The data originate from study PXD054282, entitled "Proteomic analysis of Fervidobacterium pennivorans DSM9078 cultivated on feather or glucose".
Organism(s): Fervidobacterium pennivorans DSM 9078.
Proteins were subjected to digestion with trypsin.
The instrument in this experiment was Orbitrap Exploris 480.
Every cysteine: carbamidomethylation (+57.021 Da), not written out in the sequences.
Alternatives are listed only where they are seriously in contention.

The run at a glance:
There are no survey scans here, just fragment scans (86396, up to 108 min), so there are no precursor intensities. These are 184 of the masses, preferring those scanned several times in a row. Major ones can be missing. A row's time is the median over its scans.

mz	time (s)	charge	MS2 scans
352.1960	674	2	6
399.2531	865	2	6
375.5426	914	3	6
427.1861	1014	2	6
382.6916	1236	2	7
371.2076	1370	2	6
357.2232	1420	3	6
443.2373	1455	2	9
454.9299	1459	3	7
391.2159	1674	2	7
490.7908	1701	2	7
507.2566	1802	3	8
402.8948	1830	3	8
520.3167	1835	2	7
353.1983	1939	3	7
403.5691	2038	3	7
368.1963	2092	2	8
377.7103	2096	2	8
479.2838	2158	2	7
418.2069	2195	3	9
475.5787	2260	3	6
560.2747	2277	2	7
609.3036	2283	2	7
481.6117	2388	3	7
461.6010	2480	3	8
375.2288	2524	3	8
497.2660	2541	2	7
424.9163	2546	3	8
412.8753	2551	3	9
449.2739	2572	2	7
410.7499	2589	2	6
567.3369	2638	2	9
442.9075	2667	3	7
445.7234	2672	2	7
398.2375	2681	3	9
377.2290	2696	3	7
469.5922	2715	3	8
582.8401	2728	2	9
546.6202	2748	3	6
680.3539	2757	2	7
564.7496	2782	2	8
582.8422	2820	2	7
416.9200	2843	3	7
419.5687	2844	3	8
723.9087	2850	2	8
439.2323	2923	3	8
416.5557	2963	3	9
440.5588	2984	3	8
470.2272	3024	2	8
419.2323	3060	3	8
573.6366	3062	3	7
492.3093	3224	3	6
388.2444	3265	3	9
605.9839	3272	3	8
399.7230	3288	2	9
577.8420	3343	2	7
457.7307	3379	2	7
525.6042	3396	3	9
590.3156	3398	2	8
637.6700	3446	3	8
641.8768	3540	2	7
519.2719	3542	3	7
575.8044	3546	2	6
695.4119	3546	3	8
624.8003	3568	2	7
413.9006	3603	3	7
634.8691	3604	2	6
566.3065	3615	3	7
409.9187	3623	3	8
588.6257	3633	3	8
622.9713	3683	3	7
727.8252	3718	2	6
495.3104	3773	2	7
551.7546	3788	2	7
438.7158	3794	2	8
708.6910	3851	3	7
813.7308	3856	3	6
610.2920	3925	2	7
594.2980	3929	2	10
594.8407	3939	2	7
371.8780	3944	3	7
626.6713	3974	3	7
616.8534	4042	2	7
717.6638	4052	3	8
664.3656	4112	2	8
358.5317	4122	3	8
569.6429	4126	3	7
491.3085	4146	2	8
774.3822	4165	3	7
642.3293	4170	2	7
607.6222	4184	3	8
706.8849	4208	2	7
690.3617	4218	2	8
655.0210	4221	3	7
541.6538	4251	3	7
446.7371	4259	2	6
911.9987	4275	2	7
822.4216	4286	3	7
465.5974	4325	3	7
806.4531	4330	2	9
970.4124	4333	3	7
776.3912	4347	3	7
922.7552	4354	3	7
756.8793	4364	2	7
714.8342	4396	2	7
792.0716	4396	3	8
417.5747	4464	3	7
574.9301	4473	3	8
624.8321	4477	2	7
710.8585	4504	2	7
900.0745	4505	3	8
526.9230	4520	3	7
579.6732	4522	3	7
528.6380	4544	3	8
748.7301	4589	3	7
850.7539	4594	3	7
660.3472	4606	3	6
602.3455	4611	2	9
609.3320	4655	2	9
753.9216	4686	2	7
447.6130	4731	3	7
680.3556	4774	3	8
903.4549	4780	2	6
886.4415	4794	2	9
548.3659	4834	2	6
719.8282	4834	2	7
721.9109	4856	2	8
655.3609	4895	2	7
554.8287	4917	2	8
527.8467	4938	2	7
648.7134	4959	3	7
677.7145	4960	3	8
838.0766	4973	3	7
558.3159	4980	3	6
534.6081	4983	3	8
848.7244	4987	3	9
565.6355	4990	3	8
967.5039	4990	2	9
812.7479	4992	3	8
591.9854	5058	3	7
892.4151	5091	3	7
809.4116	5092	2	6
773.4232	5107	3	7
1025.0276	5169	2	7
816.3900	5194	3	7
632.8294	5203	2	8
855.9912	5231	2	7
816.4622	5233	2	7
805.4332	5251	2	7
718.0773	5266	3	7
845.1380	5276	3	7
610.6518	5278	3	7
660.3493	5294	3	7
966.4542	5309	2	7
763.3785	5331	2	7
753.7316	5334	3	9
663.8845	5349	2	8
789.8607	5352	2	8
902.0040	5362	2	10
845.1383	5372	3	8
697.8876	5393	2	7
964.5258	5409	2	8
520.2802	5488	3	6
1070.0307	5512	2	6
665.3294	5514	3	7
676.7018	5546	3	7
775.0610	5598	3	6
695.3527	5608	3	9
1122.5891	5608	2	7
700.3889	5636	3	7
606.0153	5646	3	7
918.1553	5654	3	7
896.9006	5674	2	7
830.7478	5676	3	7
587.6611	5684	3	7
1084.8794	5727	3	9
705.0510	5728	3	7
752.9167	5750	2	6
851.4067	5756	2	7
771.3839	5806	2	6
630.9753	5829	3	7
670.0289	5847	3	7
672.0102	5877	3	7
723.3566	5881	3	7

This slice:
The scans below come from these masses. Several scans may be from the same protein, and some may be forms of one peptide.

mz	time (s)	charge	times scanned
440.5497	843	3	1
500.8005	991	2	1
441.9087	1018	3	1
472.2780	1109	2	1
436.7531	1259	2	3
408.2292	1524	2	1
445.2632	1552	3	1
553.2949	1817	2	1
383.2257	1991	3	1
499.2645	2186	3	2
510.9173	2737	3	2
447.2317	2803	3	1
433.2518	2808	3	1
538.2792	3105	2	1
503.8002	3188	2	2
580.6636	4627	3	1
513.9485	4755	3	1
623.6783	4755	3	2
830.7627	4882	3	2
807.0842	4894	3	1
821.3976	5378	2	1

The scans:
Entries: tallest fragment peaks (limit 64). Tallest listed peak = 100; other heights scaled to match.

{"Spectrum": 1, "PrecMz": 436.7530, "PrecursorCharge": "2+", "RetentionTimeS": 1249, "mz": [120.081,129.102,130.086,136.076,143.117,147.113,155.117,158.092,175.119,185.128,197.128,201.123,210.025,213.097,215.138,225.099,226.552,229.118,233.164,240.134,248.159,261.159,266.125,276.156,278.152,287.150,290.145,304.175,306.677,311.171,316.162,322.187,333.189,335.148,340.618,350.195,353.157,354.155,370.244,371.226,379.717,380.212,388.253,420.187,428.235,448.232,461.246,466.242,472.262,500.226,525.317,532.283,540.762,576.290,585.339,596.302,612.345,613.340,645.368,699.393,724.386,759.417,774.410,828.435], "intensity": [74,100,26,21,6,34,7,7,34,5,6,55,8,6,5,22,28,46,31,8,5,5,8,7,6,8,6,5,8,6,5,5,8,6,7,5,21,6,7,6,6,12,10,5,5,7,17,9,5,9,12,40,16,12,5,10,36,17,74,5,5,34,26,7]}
Matches:
1) IFSHQLK (confidence 95%)
Source protein: Galactokinase (Ferpe_0844, H9UBR7)
Peaks accounted for: {"120.081": "immonium F", "129.102": "y1-H2O", "130.086": "y1-NH3", "147.113": "y1", "233.164": "a2", "261.159": "b2", "306.677": "y5++", "335.148": "internal SHQ-H2O", "353.157": "internal SHQ", "370.244": "y3-H2O", "371.226": "y3-NH3", "380.212": "y6++", "388.253": "y3", "428.235": "precursor-NH3++", "466.242": "internal SHQL", "500.226": "internal FSHQ", "525.317": "y4", "612.345": "y5", "759.417": "y6"}
Further peaks fit a co-eluting peptide: VELAQTGR (2+, m/z 437.24): y1 175.119, b2 229.118, y3 333.189, y4 461.246, y5 532.283, y6 645.368, y7 774.410

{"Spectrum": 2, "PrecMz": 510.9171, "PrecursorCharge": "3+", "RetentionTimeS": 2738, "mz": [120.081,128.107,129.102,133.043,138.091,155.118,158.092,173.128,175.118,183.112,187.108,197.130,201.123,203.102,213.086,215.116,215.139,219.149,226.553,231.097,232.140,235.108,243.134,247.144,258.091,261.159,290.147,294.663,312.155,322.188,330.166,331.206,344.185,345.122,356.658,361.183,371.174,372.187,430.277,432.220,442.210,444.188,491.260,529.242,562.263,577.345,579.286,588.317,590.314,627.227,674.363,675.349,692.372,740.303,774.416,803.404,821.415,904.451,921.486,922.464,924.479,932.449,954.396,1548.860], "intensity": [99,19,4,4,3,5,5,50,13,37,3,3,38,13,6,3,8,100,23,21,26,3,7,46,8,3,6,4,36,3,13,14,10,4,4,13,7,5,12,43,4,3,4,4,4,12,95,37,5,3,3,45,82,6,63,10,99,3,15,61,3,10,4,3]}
Matches:
1) IAHECEVDFVGVR (confidence 98%)
Source protein: Galactokinase (Ferpe_0844, H9UBR7)
Peaks accounted for: {"120.081": "immonium F", "133.043": "immonium C(cam)", "158.092": "y1-NH3", "175.118": "y1", "322.188": "b3", "331.206": "y3", "430.277": "y4", "577.345": "y5", "674.363": "y6-H2O", "675.349": "y6-NH3", "692.372": "y6", "740.303": "b6", "774.416": "y7-NH3", "954.396": "b8"}
Further peaks fit a co-eluting peptide: VTELFAEGR (2+, m/z 511.27): b2 201.123, y2 232.140, b3 330.166, y3 361.183, y4 432.220, y5 579.286, b5 590.314, y7 821.415, y8 922.464

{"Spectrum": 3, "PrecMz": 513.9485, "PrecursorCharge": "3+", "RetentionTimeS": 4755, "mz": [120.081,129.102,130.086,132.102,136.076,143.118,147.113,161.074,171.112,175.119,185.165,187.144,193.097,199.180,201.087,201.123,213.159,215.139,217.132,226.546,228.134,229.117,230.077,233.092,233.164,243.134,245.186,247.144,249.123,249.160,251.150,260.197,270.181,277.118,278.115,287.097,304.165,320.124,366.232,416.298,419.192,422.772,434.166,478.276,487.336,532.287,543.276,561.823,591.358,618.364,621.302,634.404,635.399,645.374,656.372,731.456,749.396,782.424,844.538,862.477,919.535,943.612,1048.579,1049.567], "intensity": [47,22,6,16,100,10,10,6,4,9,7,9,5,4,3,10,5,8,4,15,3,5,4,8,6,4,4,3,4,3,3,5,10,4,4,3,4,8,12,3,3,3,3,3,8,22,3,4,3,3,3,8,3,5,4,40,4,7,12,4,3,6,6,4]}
Matches:
1) YNDGFVLPFAIKR (confidence 99%)
Source protein: Galactokinase (Ferpe_0844, H9UBR7)
Peaks accounted for: {"120.081": "immonium F", "136.076": "immonium Y", "175.119": "y1", "185.165": "internal VL-CO", "213.159": "internal VL", "230.077": "internal ND", "247.144": "internal FV", "278.115": "b2", "287.097": "internal NDG", "304.165": "internal GFV", "320.124": "internal DGF", "366.232": "y6++", "416.298": "y3", "419.192": "internal DGFV", "422.772": "y7++", "434.166": "internal NDGF", "487.336": "y4", "634.404": "y5", "731.456": "y6", "844.538": "y7", "943.612": "y8"}

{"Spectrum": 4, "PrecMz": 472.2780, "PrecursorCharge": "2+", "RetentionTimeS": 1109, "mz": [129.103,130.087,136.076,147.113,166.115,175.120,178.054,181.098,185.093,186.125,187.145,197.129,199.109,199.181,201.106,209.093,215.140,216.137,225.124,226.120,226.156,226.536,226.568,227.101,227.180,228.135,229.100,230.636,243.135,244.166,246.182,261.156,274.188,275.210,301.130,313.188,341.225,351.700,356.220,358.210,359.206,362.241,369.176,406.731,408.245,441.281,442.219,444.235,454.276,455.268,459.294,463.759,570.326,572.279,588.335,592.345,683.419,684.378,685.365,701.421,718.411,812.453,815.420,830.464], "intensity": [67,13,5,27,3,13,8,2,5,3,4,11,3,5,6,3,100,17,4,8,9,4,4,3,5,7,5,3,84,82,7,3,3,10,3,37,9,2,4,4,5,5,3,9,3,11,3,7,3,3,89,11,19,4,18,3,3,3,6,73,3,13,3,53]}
Matches:
1) IEIEPSKK (confidence 99%)
Source protein: Galactokinase (Ferpe_0844, H9UBR7)
Peaks accounted for: {"129.103": "y1-H2O", "130.087": "y1-NH3", "147.113": "y1", "185.093": "internal PS", "199.109": "internal EP-CO", "209.093": "internal EP-H2O", "215.140": "a2", "225.124": "b2-H2O", "227.101": "internal EP", "243.135": "b2", "275.210": "y2", "313.188": "internal PSK", "356.220": "b3", "362.241": "y3", "406.731": "y7-H2O++", "441.281": "y4-H2O", "459.294": "y4", "570.326": "y5-H2O", "588.335": "y5", "701.421": "y6", "812.453": "y7-H2O", "830.464": "y7"}

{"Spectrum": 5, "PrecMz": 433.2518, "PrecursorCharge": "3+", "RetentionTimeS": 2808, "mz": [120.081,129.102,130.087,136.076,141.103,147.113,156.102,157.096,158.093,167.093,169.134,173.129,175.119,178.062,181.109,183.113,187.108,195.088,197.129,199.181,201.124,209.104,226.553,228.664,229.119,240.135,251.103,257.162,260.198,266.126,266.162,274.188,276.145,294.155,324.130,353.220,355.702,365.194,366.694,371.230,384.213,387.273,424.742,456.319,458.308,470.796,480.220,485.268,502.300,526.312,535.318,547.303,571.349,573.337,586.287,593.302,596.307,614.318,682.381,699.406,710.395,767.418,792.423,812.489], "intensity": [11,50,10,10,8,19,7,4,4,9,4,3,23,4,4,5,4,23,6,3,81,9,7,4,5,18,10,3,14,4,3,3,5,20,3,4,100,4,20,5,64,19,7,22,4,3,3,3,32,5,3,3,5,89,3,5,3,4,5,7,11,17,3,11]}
Matches:
1) DIEKIQDPVLK (confidence 99%)
Source protein: Galactokinase (Ferpe_0844, H9UBR7)
Peaks accounted for: {"129.102": "y1-H2O", "130.087": "y1-NH3", "147.113": "y1", "201.124": "a2", "228.664": "y4++", "229.119": "b2", "260.198": "y2", "353.220": "internal IEK-H2O", "371.230": "internal IEK", "456.319": "y4", "470.796": "y8++", "526.312": "y9-H2O++", "535.318": "y9++", "571.349": "y5", "682.381": "y6-NH3", "699.406": "y6", "812.489": "y7"}

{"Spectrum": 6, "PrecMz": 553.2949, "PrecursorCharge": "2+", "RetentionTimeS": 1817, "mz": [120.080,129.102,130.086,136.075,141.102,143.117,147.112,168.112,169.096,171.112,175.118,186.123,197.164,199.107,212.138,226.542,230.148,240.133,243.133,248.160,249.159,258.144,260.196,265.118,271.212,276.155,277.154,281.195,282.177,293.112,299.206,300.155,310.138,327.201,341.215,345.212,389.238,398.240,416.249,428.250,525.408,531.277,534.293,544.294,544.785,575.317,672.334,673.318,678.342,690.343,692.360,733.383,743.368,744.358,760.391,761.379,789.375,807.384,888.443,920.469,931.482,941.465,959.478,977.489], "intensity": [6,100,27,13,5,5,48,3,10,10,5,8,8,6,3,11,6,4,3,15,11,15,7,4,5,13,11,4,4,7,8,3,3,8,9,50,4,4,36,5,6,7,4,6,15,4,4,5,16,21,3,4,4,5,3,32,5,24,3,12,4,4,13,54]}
Matches:
1) KGIEFDAPTK (confidence 90%)
Source protein: Galactokinase (Ferpe_0844, H9UBR7)
Peaks accounted for: {"120.080": "immonium F", "129.102": "y1-H2O", "130.086": "y1-NH3", "143.117": "internal GI-CO", "147.112": "y1", "168.112": "b2-H2O", "169.096": "b2-NH3", "171.112": "internal GI", "186.123": "b2", "199.107": "internal PT", "230.148": "y2-H2O", "243.133": "internal IE", "248.160": "y2", "271.212": "a3", "281.195": "b3-H2O", "282.177": "b3-NH3", "299.206": "b3", "300.155": "internal GIE", "327.201": "y3-H2O", "345.212": "y3", "398.240": "y4-H2O", "416.249": "y4", "428.250": "b4", "531.277": "y5", "544.294": "precursor-H2O++", "544.785": "precursor-NH3++", "575.317": "b5", "672.334": "b6-H2O", "673.318": "b6-NH3", "678.342": "y6", "690.343": "b6", "733.383": "a7", "743.368": "b7-H2O", "744.358": "b7-NH3", "761.379": "b7", "789.375": "y7-H2O", "807.384": "y7", "920.469": "y8", "931.482": "a9", "941.465": "b9-H2O", "959.478": "b9", "977.489": "y9"}

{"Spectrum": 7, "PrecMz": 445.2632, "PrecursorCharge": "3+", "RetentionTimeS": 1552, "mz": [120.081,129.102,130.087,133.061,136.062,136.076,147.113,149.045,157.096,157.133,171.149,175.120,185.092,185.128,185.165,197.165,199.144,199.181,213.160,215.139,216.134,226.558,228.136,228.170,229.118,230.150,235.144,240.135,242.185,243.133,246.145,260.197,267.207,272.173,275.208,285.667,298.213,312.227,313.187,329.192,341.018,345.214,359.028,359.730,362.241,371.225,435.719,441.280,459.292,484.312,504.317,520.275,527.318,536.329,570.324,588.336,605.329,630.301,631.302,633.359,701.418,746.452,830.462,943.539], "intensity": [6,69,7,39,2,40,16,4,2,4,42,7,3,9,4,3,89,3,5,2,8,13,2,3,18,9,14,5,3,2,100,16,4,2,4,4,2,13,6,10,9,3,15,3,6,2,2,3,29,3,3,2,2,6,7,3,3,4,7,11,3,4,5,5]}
Relative to scan 4, the neutral mass is about 390.23 Da heavier. Shared peaks include scan 4's y1, y2, y3, y4, y5, y6 and y7. Moved by the same mass: scan 4's b2 to 633.359 (b5 here), b3 to 746.452 (b6 here).
Matches:
1) YVKIEIEPSKK (confidence 99%)
Source protein: Galactokinase (Ferpe_0844, H9UBR7)
Peaks accounted for: {"129.102": "y1-H2O", "130.087": "y1-NH3", "136.076": "immonium Y", "147.113": "y1", "230.150": "y4++", "235.144": "a2", "275.208": "y2", "285.667": "y5-H2O++", "313.187": "internal PSK", "345.214": "y3-NH3", "362.241": "y3", "441.280": "y4-H2O", "459.292": "y4", "484.312": "internal KIEI", "504.317": "b4", "527.318": "y9-H2O++", "536.329": "y9++", "570.324": "y5-H2O", "588.336": "y5", "633.359": "b5", "701.418": "y6", "746.452": "b6", "830.462": "y7", "943.539": "y8"}

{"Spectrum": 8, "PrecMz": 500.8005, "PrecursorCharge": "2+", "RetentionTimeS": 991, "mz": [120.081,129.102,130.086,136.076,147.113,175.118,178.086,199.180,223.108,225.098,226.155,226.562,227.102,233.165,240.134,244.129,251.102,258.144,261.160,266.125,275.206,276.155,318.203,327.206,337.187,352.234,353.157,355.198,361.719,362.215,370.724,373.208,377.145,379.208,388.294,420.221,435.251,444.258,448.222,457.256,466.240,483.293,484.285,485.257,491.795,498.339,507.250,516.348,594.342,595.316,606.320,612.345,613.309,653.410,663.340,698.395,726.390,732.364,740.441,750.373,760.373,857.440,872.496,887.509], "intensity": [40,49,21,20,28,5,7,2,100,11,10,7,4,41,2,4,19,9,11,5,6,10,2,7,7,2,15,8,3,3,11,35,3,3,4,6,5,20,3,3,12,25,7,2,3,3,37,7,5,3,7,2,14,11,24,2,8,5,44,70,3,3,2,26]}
Compared with scan 1, this peptide measures about 128.10 Da heavier. Shared peaks include that scan's b2 and y1. Moved by the same mass, divided by the ion's charge: that scan's y3 to 516.348 (y4 here), y4 to 653.410 (y5 here), y5 to 740.441 (y6 here), y5++ to 370.724 (y6++ here), y6 to 887.509 (y7 here).
Matches:
1) IFSHQLKK (confidence 99%)
Source protein: Galactokinase (Ferpe_0844, H9UBR7)
Peaks accounted for: {"120.081": "immonium F", "129.102": "y1-H2O", "130.086": "y1-NH3", "147.113": "y1", "233.165": "a2", "261.160": "b2", "275.206": "y2", "327.206": "y5++", "353.157": "internal SHQ", "361.719": "y6-H2O++", "370.724": "y6++", "379.208": "internal HQL", "388.294": "y3", "435.251": "y7-H2O++", "444.258": "y7++", "466.240": "internal SHQL", "491.795": "precursor-H2O++", "498.339": "y4-H2O", "516.348": "y4", "613.309": "b5", "653.410": "y5", "698.395": "a6", "726.390": "b6", "740.441": "y6", "887.509": "y7"}

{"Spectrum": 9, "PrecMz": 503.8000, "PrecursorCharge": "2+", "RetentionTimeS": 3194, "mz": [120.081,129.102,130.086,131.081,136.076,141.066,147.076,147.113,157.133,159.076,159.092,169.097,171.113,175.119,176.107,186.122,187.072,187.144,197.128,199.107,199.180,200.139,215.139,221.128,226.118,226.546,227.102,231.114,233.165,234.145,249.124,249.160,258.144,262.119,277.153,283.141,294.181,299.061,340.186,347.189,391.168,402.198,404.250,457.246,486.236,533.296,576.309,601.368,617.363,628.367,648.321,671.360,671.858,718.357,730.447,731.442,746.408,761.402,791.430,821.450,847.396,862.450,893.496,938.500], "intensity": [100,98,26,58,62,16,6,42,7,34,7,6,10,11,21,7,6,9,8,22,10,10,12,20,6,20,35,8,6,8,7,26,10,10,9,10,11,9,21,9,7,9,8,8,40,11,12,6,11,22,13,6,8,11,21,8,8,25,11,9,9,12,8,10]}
Matches:
1) LYLINSGVK (confidence 95%)
Source protein: Galactokinase (Ferpe_0844, H9UBR7)
Peaks accounted for: {"129.102": "y1-H2O", "130.086": "y1-NH3", "136.076": "immonium Y", "147.113": "y1", "249.160": "a2", "277.153": "b2", "617.363": "b5", "730.447": "y7", "893.496": "y8"}
Further peaks fit a co-eluting peptide: SAIDGKFYPALAEK (3+, m/z 503.94): b2 159.076, y3 347.189, y6 628.367, y7 791.430, y8 938.500

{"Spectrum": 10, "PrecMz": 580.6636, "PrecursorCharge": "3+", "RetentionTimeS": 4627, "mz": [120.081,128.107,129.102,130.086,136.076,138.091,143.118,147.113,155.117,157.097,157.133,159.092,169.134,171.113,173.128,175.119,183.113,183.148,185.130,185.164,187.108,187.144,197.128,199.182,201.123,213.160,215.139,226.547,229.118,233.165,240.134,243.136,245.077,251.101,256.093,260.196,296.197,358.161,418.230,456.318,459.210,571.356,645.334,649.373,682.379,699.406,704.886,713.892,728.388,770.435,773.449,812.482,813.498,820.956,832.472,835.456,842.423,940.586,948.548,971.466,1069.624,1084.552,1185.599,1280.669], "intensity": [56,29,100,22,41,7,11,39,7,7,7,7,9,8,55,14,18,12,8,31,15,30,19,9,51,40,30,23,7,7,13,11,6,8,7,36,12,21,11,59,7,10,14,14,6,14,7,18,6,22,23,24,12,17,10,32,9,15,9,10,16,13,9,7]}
Relative to scan 5, the neutral mass is about 442.24 Da heavier. Shared peaks include scan 5's y1, y2, y4, y6 and y7.
Matches:
1) VTLEDIEKIQDPVLK (confidence 99%)
Source protein: Galactokinase (Ferpe_0844, H9UBR7)
Peaks accounted for: {"129.102": "y1-H2O", "130.086": "y1-NH3", "147.113": "y1", "173.128": "a2", "183.113": "b2-H2O", "201.123": "b2", "260.196": "y2", "296.197": "b3-H2O", "358.161": "internal LED", "456.318": "y4", "459.210": "internal TLED", "649.373": "y11++", "682.379": "y6-NH3", "699.406": "y6", "704.886": "y12-H2O++", "713.892": "y12++", "770.435": "y13++", "812.482": "y7", "820.956": "y14++", "940.586": "y8", "1069.624": "y9"}

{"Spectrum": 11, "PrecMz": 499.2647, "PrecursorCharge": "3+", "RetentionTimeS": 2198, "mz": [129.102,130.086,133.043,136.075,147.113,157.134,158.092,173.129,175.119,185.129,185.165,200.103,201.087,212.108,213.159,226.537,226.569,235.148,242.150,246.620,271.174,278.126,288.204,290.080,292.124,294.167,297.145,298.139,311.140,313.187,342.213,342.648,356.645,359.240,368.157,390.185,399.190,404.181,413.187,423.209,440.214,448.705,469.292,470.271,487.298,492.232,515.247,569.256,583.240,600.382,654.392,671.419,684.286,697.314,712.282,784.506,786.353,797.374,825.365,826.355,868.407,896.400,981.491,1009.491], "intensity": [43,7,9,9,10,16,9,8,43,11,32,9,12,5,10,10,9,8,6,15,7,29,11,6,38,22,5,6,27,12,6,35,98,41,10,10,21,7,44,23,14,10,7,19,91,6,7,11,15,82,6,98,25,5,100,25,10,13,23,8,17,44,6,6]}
Matches:
1) RHECELALQALR (confidence 99%)
Source protein: Galactokinase (Ferpe_0844, H9UBR7)
Peaks accounted for: {"133.043": "immonium C(cam)", "157.134": "internal LA-CO", "158.092": "y1-NH3", "175.119": "y1", "185.129": "internal LA", "200.103": "internal QA", "212.108": "b3++", "242.150": "internal LQ", "271.174": "y2-NH3", "288.204": "y2", "290.080": "internal EC", "292.124": "b4++", "294.167": "b2", "313.187": "internal ALQ", "342.213": "y3-NH3", "356.645": "b5++", "359.240": "y3", "404.181": "b6-H2O++", "413.187": "b6++", "423.209": "b3", "448.705": "b7++", "470.271": "y4-NH3", "487.298": "y4", "583.240": "b4", "600.382": "y5", "654.392": "y6-NH3", "671.419": "y6", "684.286": "a5", "712.282": "b5", "784.506": "y7", "797.374": "a6", "825.365": "b6", "868.407": "a7", "896.400": "b7", "981.491": "a8", "1009.491": "b8"}

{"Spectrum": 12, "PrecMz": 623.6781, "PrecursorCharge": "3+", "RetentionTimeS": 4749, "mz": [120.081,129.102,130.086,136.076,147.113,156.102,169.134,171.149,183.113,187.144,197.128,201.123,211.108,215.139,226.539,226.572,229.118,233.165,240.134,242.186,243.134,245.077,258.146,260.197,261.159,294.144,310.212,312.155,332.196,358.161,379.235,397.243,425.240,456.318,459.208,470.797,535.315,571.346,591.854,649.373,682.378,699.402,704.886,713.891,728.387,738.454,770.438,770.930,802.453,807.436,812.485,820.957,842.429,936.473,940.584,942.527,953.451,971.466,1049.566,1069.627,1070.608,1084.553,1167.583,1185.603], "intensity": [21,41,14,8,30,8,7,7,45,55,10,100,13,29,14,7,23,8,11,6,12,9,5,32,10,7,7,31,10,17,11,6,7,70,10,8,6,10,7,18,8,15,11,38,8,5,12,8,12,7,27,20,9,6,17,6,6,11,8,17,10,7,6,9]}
Relative to scan 10, this peptide measures about 129.04 Da heavier. Shared peaks include scan 10's y6, y7, y8, y9, y11++, y12++, y13++ and y14++.
Matches:
1) EVTLEDIEKIQDPVLK (confidence 99%)
Source protein: Galactokinase (Ferpe_0844, H9UBR7)
Peaks accounted for: {"129.102": "y1-H2O", "130.086": "y1-NH3", "147.113": "y1", "169.134": "internal PV-CO", "187.144": "internal TL-CO", "197.128": "internal PV", "201.123": "a2", "211.108": "b2-H2O", "215.139": "internal TL", "229.118": "b2", "240.134": "internal EK-H2O", "242.186": "y2-H2O", "243.134": "internal LE", "245.077": "internal ED", "258.146": "internal EK", "260.197": "y2", "310.212": "internal PVL", "312.155": "b3-H2O", "358.161": "internal LED", "425.240": "b4-H2O", "456.318": "y4", "459.208": "internal TLED", "470.797": "y8++", "535.315": "y9++", "571.346": "y5", "591.854": "y10++", "649.373": "y11++", "682.378": "y6-NH3", "699.402": "y6", "704.886": "y12-H2O++", "713.891": "y12++", "770.438": "y13++", "812.485": "y7", "820.957": "y14++", "940.584": "y8", "1069.627": "y9"}

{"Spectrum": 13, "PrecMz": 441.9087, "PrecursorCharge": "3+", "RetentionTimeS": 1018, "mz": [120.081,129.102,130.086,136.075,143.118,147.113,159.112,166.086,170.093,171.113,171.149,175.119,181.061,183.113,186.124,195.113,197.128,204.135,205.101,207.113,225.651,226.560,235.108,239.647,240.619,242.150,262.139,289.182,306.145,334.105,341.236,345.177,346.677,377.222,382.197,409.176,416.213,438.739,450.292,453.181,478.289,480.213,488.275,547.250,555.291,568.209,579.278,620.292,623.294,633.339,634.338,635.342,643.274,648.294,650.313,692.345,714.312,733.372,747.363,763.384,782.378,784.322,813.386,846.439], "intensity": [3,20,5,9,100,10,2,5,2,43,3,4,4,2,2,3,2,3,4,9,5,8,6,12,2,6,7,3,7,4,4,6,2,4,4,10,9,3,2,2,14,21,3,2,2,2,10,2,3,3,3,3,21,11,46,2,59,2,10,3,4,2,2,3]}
Matches:
1) RALHVVTENER (confidence 90%)
Source protein: Galactokinase (Ferpe_0844, H9UBR7)
Peaks accounted for: {"175.119": "y1", "239.647": "b4++", "289.182": "b5++", "341.236": "b3", "450.292": "a4", "478.289": "b4", "547.250": "y4", "648.294": "y5", "747.363": "y6", "846.439": "y7"}
Further peaks fit a co-eluting peptide: AVAYAM(+15.99)DK (2+, m/z 442.71): y1 147.113, b2 171.113, b3 242.150, y2 262.139, y3 409.176, y4 480.213, y5 643.274, y6 714.312, y7 813.386

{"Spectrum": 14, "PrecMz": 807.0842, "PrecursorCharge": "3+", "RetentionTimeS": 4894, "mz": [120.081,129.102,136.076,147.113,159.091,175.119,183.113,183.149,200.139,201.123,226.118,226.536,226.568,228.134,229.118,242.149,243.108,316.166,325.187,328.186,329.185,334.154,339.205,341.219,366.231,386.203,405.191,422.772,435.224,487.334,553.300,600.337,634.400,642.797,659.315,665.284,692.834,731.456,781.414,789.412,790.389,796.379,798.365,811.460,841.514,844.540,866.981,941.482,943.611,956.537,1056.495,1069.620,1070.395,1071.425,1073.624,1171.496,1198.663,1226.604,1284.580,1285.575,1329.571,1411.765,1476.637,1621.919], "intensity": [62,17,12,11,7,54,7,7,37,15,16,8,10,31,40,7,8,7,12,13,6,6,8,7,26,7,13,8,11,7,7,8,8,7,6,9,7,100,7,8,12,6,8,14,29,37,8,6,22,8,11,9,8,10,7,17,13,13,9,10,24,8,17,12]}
Compared with scan 3, this peptide measures about 879.41 Da heavier. Shared peaks include scan 3's y1, y4, y5, y6, y6++, y7, y7++ and y8.
Matches:
1) NLIGEHTDYNDGFVLPFAIKR (confidence 90%)
Source protein: Galactokinase (Ferpe_0844, H9UBR7)
Peaks accounted for: {"120.081": "immonium F", "136.076": "immonium Y", "175.119": "y1", "200.139": "a2", "228.134": "b2", "316.166": "internal PFA", "341.219": "b3", "366.231": "y6++", "422.772": "y7++", "487.334": "y4", "634.400": "y5", "665.284": "b12++", "731.456": "y6", "844.540": "y7", "943.611": "y8", "1329.571": "b12", "1476.637": "b13"}

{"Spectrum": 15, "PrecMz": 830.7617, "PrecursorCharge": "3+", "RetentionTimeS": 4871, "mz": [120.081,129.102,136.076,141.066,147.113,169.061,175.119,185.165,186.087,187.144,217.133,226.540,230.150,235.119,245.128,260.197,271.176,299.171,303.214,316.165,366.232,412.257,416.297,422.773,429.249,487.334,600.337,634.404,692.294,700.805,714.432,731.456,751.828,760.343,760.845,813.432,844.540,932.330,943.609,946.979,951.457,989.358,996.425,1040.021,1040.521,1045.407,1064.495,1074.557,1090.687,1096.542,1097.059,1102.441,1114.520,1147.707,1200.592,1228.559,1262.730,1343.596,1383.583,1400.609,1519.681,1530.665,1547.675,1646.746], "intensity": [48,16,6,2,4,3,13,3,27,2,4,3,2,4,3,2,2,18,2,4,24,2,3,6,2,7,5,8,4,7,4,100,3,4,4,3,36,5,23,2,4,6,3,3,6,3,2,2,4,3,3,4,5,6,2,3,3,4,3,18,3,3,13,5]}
Compared with scan 14, the neutral mass is about 71.03 Da heavier. The peaks in common include scan 14's y1, y4, y5, y6, y6++, y7, y7++ and y8. Shifted by that mass, divided by the ion's charge: that scan's b2 to 299.171 (b3 here), b3 to 412.257 (b4 here), b12 to 1400.609 (b13 here), b12++ to 700.805 (b13++ here), b13 to 1547.675 (b14 here).
Matches:
1) ANLIGEHTDYNDGFVLPFAIKR (confidence 99%)
Source protein: Galactokinase (Ferpe_0844, H9UBR7)
Peaks accounted for: {"120.081": "immonium F", "136.076": "immonium Y", "169.061": "b2-NH3", "175.119": "y1", "186.087": "b2", "217.133": "internal PF-CO", "245.128": "internal PF", "271.176": "a3", "299.171": "b3", "303.214": "y2", "316.165": "internal PFA", "366.232": "y6++", "412.257": "b4", "416.297": "y3", "422.773": "y7++", "429.249": "internal LPFA", "487.334": "y4", "634.404": "y5", "692.294": "b13-NH3++", "700.805": "b13++", "714.432": "y6-NH3", "731.456": "y6", "844.540": "y7", "943.609": "y8", "946.979": "y16++", "951.457": "b9", "1040.021": "y18++", "1040.521": "y18++ iso1", "1090.687": "y9", "1114.520": "b10", "1147.707": "y10", "1228.559": "b11", "1262.730": "y11", "1343.596": "b12", "1383.583": "b13-NH3", "1400.609": "b13", "1519.681": "a14", "1547.675": "b14", "1646.746": "b15"}

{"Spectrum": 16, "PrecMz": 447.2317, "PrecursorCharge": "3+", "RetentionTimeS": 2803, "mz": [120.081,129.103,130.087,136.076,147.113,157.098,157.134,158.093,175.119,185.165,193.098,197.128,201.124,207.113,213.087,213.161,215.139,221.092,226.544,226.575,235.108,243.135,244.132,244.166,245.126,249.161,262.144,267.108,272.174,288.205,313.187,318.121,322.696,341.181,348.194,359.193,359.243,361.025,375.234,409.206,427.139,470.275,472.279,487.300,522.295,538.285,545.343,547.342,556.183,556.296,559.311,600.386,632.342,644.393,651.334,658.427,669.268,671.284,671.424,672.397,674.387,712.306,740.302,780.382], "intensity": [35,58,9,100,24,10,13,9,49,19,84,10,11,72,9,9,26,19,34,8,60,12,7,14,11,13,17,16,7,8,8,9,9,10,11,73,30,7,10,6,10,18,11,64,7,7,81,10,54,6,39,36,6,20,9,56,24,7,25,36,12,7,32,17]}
Against scan 11, the neutral mass is about 156.10 Da lighter. Recurring here: scan 11's y1, y2, y3, y4, y5 and y6. Moved by the same mass: scan 11's b3 to 267.108 (b2 here), b4 to 427.139 (b3 here), b5 to 556.183 (b4 here), b6 to 669.268 (b5 here), b7 to 740.302 (b6 here).
Matches:
1) HECELALQALR (confidence 99%)
Source protein: Galactokinase (Ferpe_0844, H9UBR7)
Peaks accounted for: {"158.093": "y1-NH3", "175.119": "y1", "267.108": "b2", "288.205": "y2", "313.187": "internal ALQ", "359.243": "y3", "427.139": "b3", "470.275": "y4-NH3", "487.300": "y4", "556.183": "b4", "600.386": "y5", "669.268": "b5", "671.424": "y6", "712.306": "a6", "740.302": "b6"}

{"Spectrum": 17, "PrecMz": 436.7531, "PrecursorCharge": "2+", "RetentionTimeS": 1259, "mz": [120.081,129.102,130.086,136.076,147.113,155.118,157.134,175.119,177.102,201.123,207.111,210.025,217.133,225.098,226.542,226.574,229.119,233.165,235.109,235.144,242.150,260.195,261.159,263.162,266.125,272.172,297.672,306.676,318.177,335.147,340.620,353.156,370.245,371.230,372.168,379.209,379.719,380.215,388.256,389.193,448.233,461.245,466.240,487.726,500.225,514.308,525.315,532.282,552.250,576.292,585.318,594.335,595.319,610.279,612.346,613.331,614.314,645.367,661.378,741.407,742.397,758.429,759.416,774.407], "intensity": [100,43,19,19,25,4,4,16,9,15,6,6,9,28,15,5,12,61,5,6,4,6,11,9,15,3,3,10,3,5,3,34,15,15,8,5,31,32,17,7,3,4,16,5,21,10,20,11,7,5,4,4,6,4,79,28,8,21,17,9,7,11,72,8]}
Same precursor as scan 1 and at about the same time. The peaks in common include scan 1's b2, y1, y3, y4, y5, y5++, y6 and y6++.
Matches:
1) IFSHQLK (confidence 99%)
Source protein: Galactokinase (Ferpe_0844, H9UBR7)
Peaks accounted for: {"120.081": "immonium F", "129.102": "y1-H2O", "130.086": "y1-NH3", "147.113": "y1", "225.098": "internal SH", "233.165": "a2", "235.109": "internal FS", "242.150": "internal QL", "260.195": "y2", "261.159": "b2", "263.162": "y4++", "266.125": "internal HQ", "297.672": "y5-H2O++", "306.676": "y5++", "335.147": "internal SHQ-H2O", "353.156": "internal SHQ", "370.245": "y3-H2O", "371.230": "y3-NH3", "372.168": "internal FSH", "379.209": "internal HQL", "380.215": "y6++", "388.256": "y3", "466.240": "internal SHQL", "500.225": "internal FSHQ", "525.315": "y4", "594.335": "y5-H2O", "595.319": "y5-NH3", "612.346": "y5", "741.407": "y6-H2O", "759.416": "y6"}
Further peaks fit a co-eluting peptide: VELAQTGR (2+, m/z 437.24): y1 175.119, b2 229.119, y4 461.245, y5 532.282, y6 645.367, y7 774.407

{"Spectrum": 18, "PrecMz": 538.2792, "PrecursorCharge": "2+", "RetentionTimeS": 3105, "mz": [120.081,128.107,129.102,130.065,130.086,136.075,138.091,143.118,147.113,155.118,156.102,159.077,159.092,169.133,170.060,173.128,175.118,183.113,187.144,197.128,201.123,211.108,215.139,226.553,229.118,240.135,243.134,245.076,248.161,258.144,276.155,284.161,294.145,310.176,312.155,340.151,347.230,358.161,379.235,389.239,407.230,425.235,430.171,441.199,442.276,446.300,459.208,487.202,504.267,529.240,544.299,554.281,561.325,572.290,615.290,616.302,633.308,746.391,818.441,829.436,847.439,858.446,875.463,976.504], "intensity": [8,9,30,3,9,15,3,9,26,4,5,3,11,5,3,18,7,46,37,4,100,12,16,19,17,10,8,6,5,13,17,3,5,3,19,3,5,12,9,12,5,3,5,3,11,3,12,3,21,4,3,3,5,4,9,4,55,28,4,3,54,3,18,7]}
Compared with scan 12, the neutral mass is about 793.47 Da lighter. The peaks in common include scan 12's b2 and y1. Moved by the same mass: scan 12's y9 to 276.155 (y2 here).
Matches:
1) EVTLEDIEK (confidence 99%)
Source protein: Galactokinase (Ferpe_0844, H9UBR7)
Peaks accounted for: {"129.102": "y1-H2O", "130.086": "y1-NH3", "147.113": "y1", "187.144": "internal TL-CO", "197.128": "internal TL-H2O", "201.123": "a2", "211.108": "b2-H2O", "215.139": "internal TL", "229.118": "b2", "243.134": "internal LE", "245.076": "internal ED", "258.144": "y2-H2O", "276.155": "y2", "312.155": "b3-H2O", "340.151": "internal LED-H2O", "358.161": "internal LED", "389.239": "y3", "425.235": "b4-H2O", "459.208": "internal TLED", "487.202": "internal EDIE", "504.267": "y4", "544.299": "a5", "554.281": "b5-H2O", "572.290": "b5", "633.308": "y5", "746.391": "y6", "829.436": "y7-H2O", "847.439": "y7"}
Further peaks fit a co-eluting peptide: VTGAWDVVTK (2+, m/z 538.29): y2 248.161, y3 347.230, y4 446.300, y5 561.325, y7 818.441, y8 875.463, y9 976.504

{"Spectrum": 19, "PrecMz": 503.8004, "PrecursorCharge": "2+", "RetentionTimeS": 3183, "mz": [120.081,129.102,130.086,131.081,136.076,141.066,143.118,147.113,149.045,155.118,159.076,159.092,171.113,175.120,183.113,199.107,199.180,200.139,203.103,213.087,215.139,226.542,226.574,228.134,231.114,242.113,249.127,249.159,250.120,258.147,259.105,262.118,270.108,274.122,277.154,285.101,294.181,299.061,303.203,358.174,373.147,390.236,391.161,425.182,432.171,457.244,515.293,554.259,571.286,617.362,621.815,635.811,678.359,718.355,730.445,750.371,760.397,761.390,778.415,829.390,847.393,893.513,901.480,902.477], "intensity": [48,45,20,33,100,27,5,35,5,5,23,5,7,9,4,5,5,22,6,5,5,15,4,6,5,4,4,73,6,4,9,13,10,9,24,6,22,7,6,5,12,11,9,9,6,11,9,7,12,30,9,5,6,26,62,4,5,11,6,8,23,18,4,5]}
Same precursor as scan 9 and at about the same time. Recurring here: that scan's b2, b5, y1, y7 and y8.
Matches:
1) LYLINSGVK (confidence 99%)
Source protein: Galactokinase (Ferpe_0844, H9UBR7)
Peaks accounted for: {"129.102": "y1-H2O", "130.086": "y1-NH3", "136.076": "immonium Y", "147.113": "y1", "249.159": "a2", "259.105": "internal NSG", "277.154": "b2", "303.203": "y3", "358.174": "internal NSGV", "390.236": "b3", "617.362": "b5", "730.445": "y7", "893.513": "y8"}
Further peaks fit a co-eluting peptide: GTEFNYFK (2+, m/z 503.24): b2 159.076, y2 294.181, y3 457.244, y4 571.286, y5 718.355, y6 847.393

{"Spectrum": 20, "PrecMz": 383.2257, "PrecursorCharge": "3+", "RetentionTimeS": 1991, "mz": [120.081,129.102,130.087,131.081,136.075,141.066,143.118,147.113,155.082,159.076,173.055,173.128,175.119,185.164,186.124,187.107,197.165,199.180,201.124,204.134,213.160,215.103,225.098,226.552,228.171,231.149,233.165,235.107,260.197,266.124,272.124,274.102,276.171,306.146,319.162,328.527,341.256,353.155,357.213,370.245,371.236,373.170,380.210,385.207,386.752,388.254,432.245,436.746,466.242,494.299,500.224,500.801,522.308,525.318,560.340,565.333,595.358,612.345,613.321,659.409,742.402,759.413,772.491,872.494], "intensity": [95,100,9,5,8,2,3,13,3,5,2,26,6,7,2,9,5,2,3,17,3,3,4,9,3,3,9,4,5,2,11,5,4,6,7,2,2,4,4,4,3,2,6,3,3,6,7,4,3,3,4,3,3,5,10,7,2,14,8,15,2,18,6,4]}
Against scan 17, this peptide measures about 275.16 Da heavier. The peaks in common include that scan's y1, y2, y3, y4, y5, y6 and y6++.
Matches:
1) FKIFSHQLK (confidence 99%)
Source protein: Galactokinase (Ferpe_0844, H9UBR7)
Peaks accounted for: {"120.081": "immonium F", "129.102": "y1-H2O", "130.087": "y1-NH3", "147.113": "y1", "186.124": "b3-H2O++", "260.197": "y2", "276.171": "b2", "353.155": "internal SHQ", "370.245": "y3-H2O", "380.210": "y6++", "388.254": "y3", "436.746": "y7++", "466.242": "internal SHQL", "500.224": "internal FSHQ", "500.801": "y8++", "525.318": "y4", "612.345": "y5", "742.402": "b6-H2O", "759.413": "y6", "872.494": "y7"}
Further peaks fit a co-eluting peptide: TGDVIVKIDGK (3+, m/z 382.22): b2 159.076, y2 204.134, b3 274.102, y3 319.162, b4 373.170, y4 432.245, y5 560.340, y6 659.409, y7 772.491

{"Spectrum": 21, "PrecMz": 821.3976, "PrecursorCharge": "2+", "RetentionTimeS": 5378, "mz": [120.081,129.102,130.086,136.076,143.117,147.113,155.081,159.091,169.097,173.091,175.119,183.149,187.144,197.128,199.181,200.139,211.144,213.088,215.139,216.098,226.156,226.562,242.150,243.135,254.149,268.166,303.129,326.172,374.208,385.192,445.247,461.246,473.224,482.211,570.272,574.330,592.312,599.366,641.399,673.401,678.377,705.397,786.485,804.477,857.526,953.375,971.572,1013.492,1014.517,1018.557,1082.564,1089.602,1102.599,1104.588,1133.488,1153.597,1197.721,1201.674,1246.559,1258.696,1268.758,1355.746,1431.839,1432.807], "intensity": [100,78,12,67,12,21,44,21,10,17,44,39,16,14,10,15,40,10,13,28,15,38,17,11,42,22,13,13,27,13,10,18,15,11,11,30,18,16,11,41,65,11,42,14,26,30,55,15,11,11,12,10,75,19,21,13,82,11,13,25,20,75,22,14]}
Matches:
1) TNSWADYVIGM(+15.99)IQK (confidence 90%)
Source protein: Galactokinase (Ferpe_0844, H9UBR7)
Peaks accounted for: {"129.102": "y1-H2O", "130.086": "y1-NH3", "136.076": "immonium Y", "147.113": "y1", "159.091": "immonium W", "216.098": "b2", "303.129": "b3", "592.312": "y5", "641.399": "y6-CH4SO", "705.397": "y6", "804.477": "y7", "1018.557": "y9-CH4SO", "1082.564": "y9", "1153.597": "y10"}
Further peaks fit a co-eluting peptide: ATLPGVMNAIVLTANR (2+, m/z 820.96): b2 173.091, y1 175.119, y4 461.246, y5 574.330, y6 673.401, y7 786.485, y8 857.526, y10 1102.599, y11 1201.674, y12 1258.696, y13 1355.746

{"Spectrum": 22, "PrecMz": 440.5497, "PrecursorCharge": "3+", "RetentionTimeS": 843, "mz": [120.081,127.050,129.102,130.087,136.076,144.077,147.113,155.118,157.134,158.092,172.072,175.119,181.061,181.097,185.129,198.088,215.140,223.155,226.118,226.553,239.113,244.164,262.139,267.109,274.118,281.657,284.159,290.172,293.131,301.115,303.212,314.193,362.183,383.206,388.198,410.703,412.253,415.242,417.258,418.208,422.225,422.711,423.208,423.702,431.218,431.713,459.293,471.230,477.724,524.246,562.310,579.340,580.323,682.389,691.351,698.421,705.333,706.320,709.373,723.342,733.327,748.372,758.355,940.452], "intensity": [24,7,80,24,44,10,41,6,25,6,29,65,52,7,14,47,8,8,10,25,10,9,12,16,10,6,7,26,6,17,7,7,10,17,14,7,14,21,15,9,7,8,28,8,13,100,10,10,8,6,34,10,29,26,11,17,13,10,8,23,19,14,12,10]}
Matches:
1) HELGSSEYNKR (confidence 99%)
Source protein: Galactokinase (Ferpe_0844, H9UBR7)
Peaks accounted for: {"136.076": "immonium Y", "158.092": "y1-NH3", "175.119": "y1", "239.113": "a2", "267.109": "b2", "303.212": "y2", "362.183": "b3-H2O", "417.258": "y3", "524.246": "b5", "562.310": "y4-H2O", "580.323": "y4", "691.351": "y5-H2O", "709.373": "y5", "940.452": "y8"}

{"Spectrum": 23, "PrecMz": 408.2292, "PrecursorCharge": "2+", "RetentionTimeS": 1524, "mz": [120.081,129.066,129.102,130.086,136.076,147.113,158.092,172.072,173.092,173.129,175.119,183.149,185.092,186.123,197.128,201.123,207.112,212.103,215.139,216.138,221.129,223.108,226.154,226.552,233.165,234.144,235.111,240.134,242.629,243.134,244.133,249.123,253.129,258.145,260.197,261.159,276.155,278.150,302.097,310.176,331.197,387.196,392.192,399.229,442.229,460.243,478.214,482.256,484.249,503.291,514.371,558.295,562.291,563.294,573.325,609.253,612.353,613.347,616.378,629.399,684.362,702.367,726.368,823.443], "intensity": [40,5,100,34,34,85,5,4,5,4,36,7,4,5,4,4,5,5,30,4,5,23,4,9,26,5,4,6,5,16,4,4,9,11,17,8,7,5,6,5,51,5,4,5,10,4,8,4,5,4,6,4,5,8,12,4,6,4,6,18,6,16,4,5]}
Compared with scan 4, this peptide measures about 128.10 Da lighter. Recurring here: that scan's b2 and y1. Shifted by that mass: scan 4's y3 to 234.144 (y2 here), y4 to 331.197 (y3 here), y5 to 460.243 (y4 here), y6 to 573.325 (y5 here), y7 to 702.367 (y6 here).
Matches:
1) IEIEPSK (confidence 98%)
Source protein: Galactokinase (Ferpe_0844, H9UBR7)
Peaks accounted for: {"129.102": "y1-H2O", "130.086": "y1-NH3", "147.113": "y1", "215.139": "a2", "234.144": "y2", "243.134": "b2", "331.197": "y3", "399.229": "precursor-H2O++", "442.229": "y4-H2O", "460.243": "y4", "573.325": "y5", "684.362": "y6-H2O", "702.367": "y6"}

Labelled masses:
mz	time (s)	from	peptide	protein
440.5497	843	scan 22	HELGSSEYNKR	Galactokinase (H9UBR7)
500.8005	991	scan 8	IFSHQLKK	Galactokinase (H9UBR7)
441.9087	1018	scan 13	RALHVVTENER	Galactokinase (H9UBR7)
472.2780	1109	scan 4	IEIEPSKK	Galactokinase (H9UBR7)
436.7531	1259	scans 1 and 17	IFSHQLK	Galactokinase (H9UBR7)
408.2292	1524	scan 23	IEIEPSK	Galactokinase (H9UBR7)
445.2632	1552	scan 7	YVKIEIEPSKK	Galactokinase (H9UBR7)
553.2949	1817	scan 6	KGIEFDAPTK	Galactokinase (H9UBR7)
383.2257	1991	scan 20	FKIFSHQLK	Galactokinase (H9UBR7)
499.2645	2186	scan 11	RHECELALQALR	Galactokinase (H9UBR7)
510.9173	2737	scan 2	IAHECEVDFVGVR	Galactokinase (H9UBR7)
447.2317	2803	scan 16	HECELALQALR	Galactokinase (H9UBR7)
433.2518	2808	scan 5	DIEKIQDPVLK	Galactokinase (H9UBR7)
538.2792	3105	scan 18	EVTLEDIEK	Galactokinase (H9UBR7)
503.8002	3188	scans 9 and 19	LYLINSGVK	Galactokinase (H9UBR7)
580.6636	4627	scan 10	VTLEDIEKIQDPVLK	Galactokinase (H9UBR7)
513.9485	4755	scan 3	YNDGFVLPFAIKR	Galactokinase (H9UBR7)
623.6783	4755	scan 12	EVTLEDIEKIQDPVLK	Galactokinase (H9UBR7)
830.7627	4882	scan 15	ANLIGEHTDYNDGFVLPFAIKR	Galactokinase (H9UBR7)
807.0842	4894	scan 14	NLIGEHTDYNDGFVLPFAIKR	Galactokinase (H9UBR7)
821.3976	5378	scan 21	TNSWADYVIGM(+15.99)IQK	Galactokinase (H9UBR7)

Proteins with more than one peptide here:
- Scans 1, 2, 3, 4, 5, 6, 7, 8, 9, 10, 11, 12, 13, 14, 15, 16, 17, 18, 19, 20, 21, 22 and 23: 21 peptides of Galactokinase (Ferpe_0844, H9UBR7). These scans cover residues 14-79, 134-146, 185-216, 222-237 and 239-249 of its 356 residues.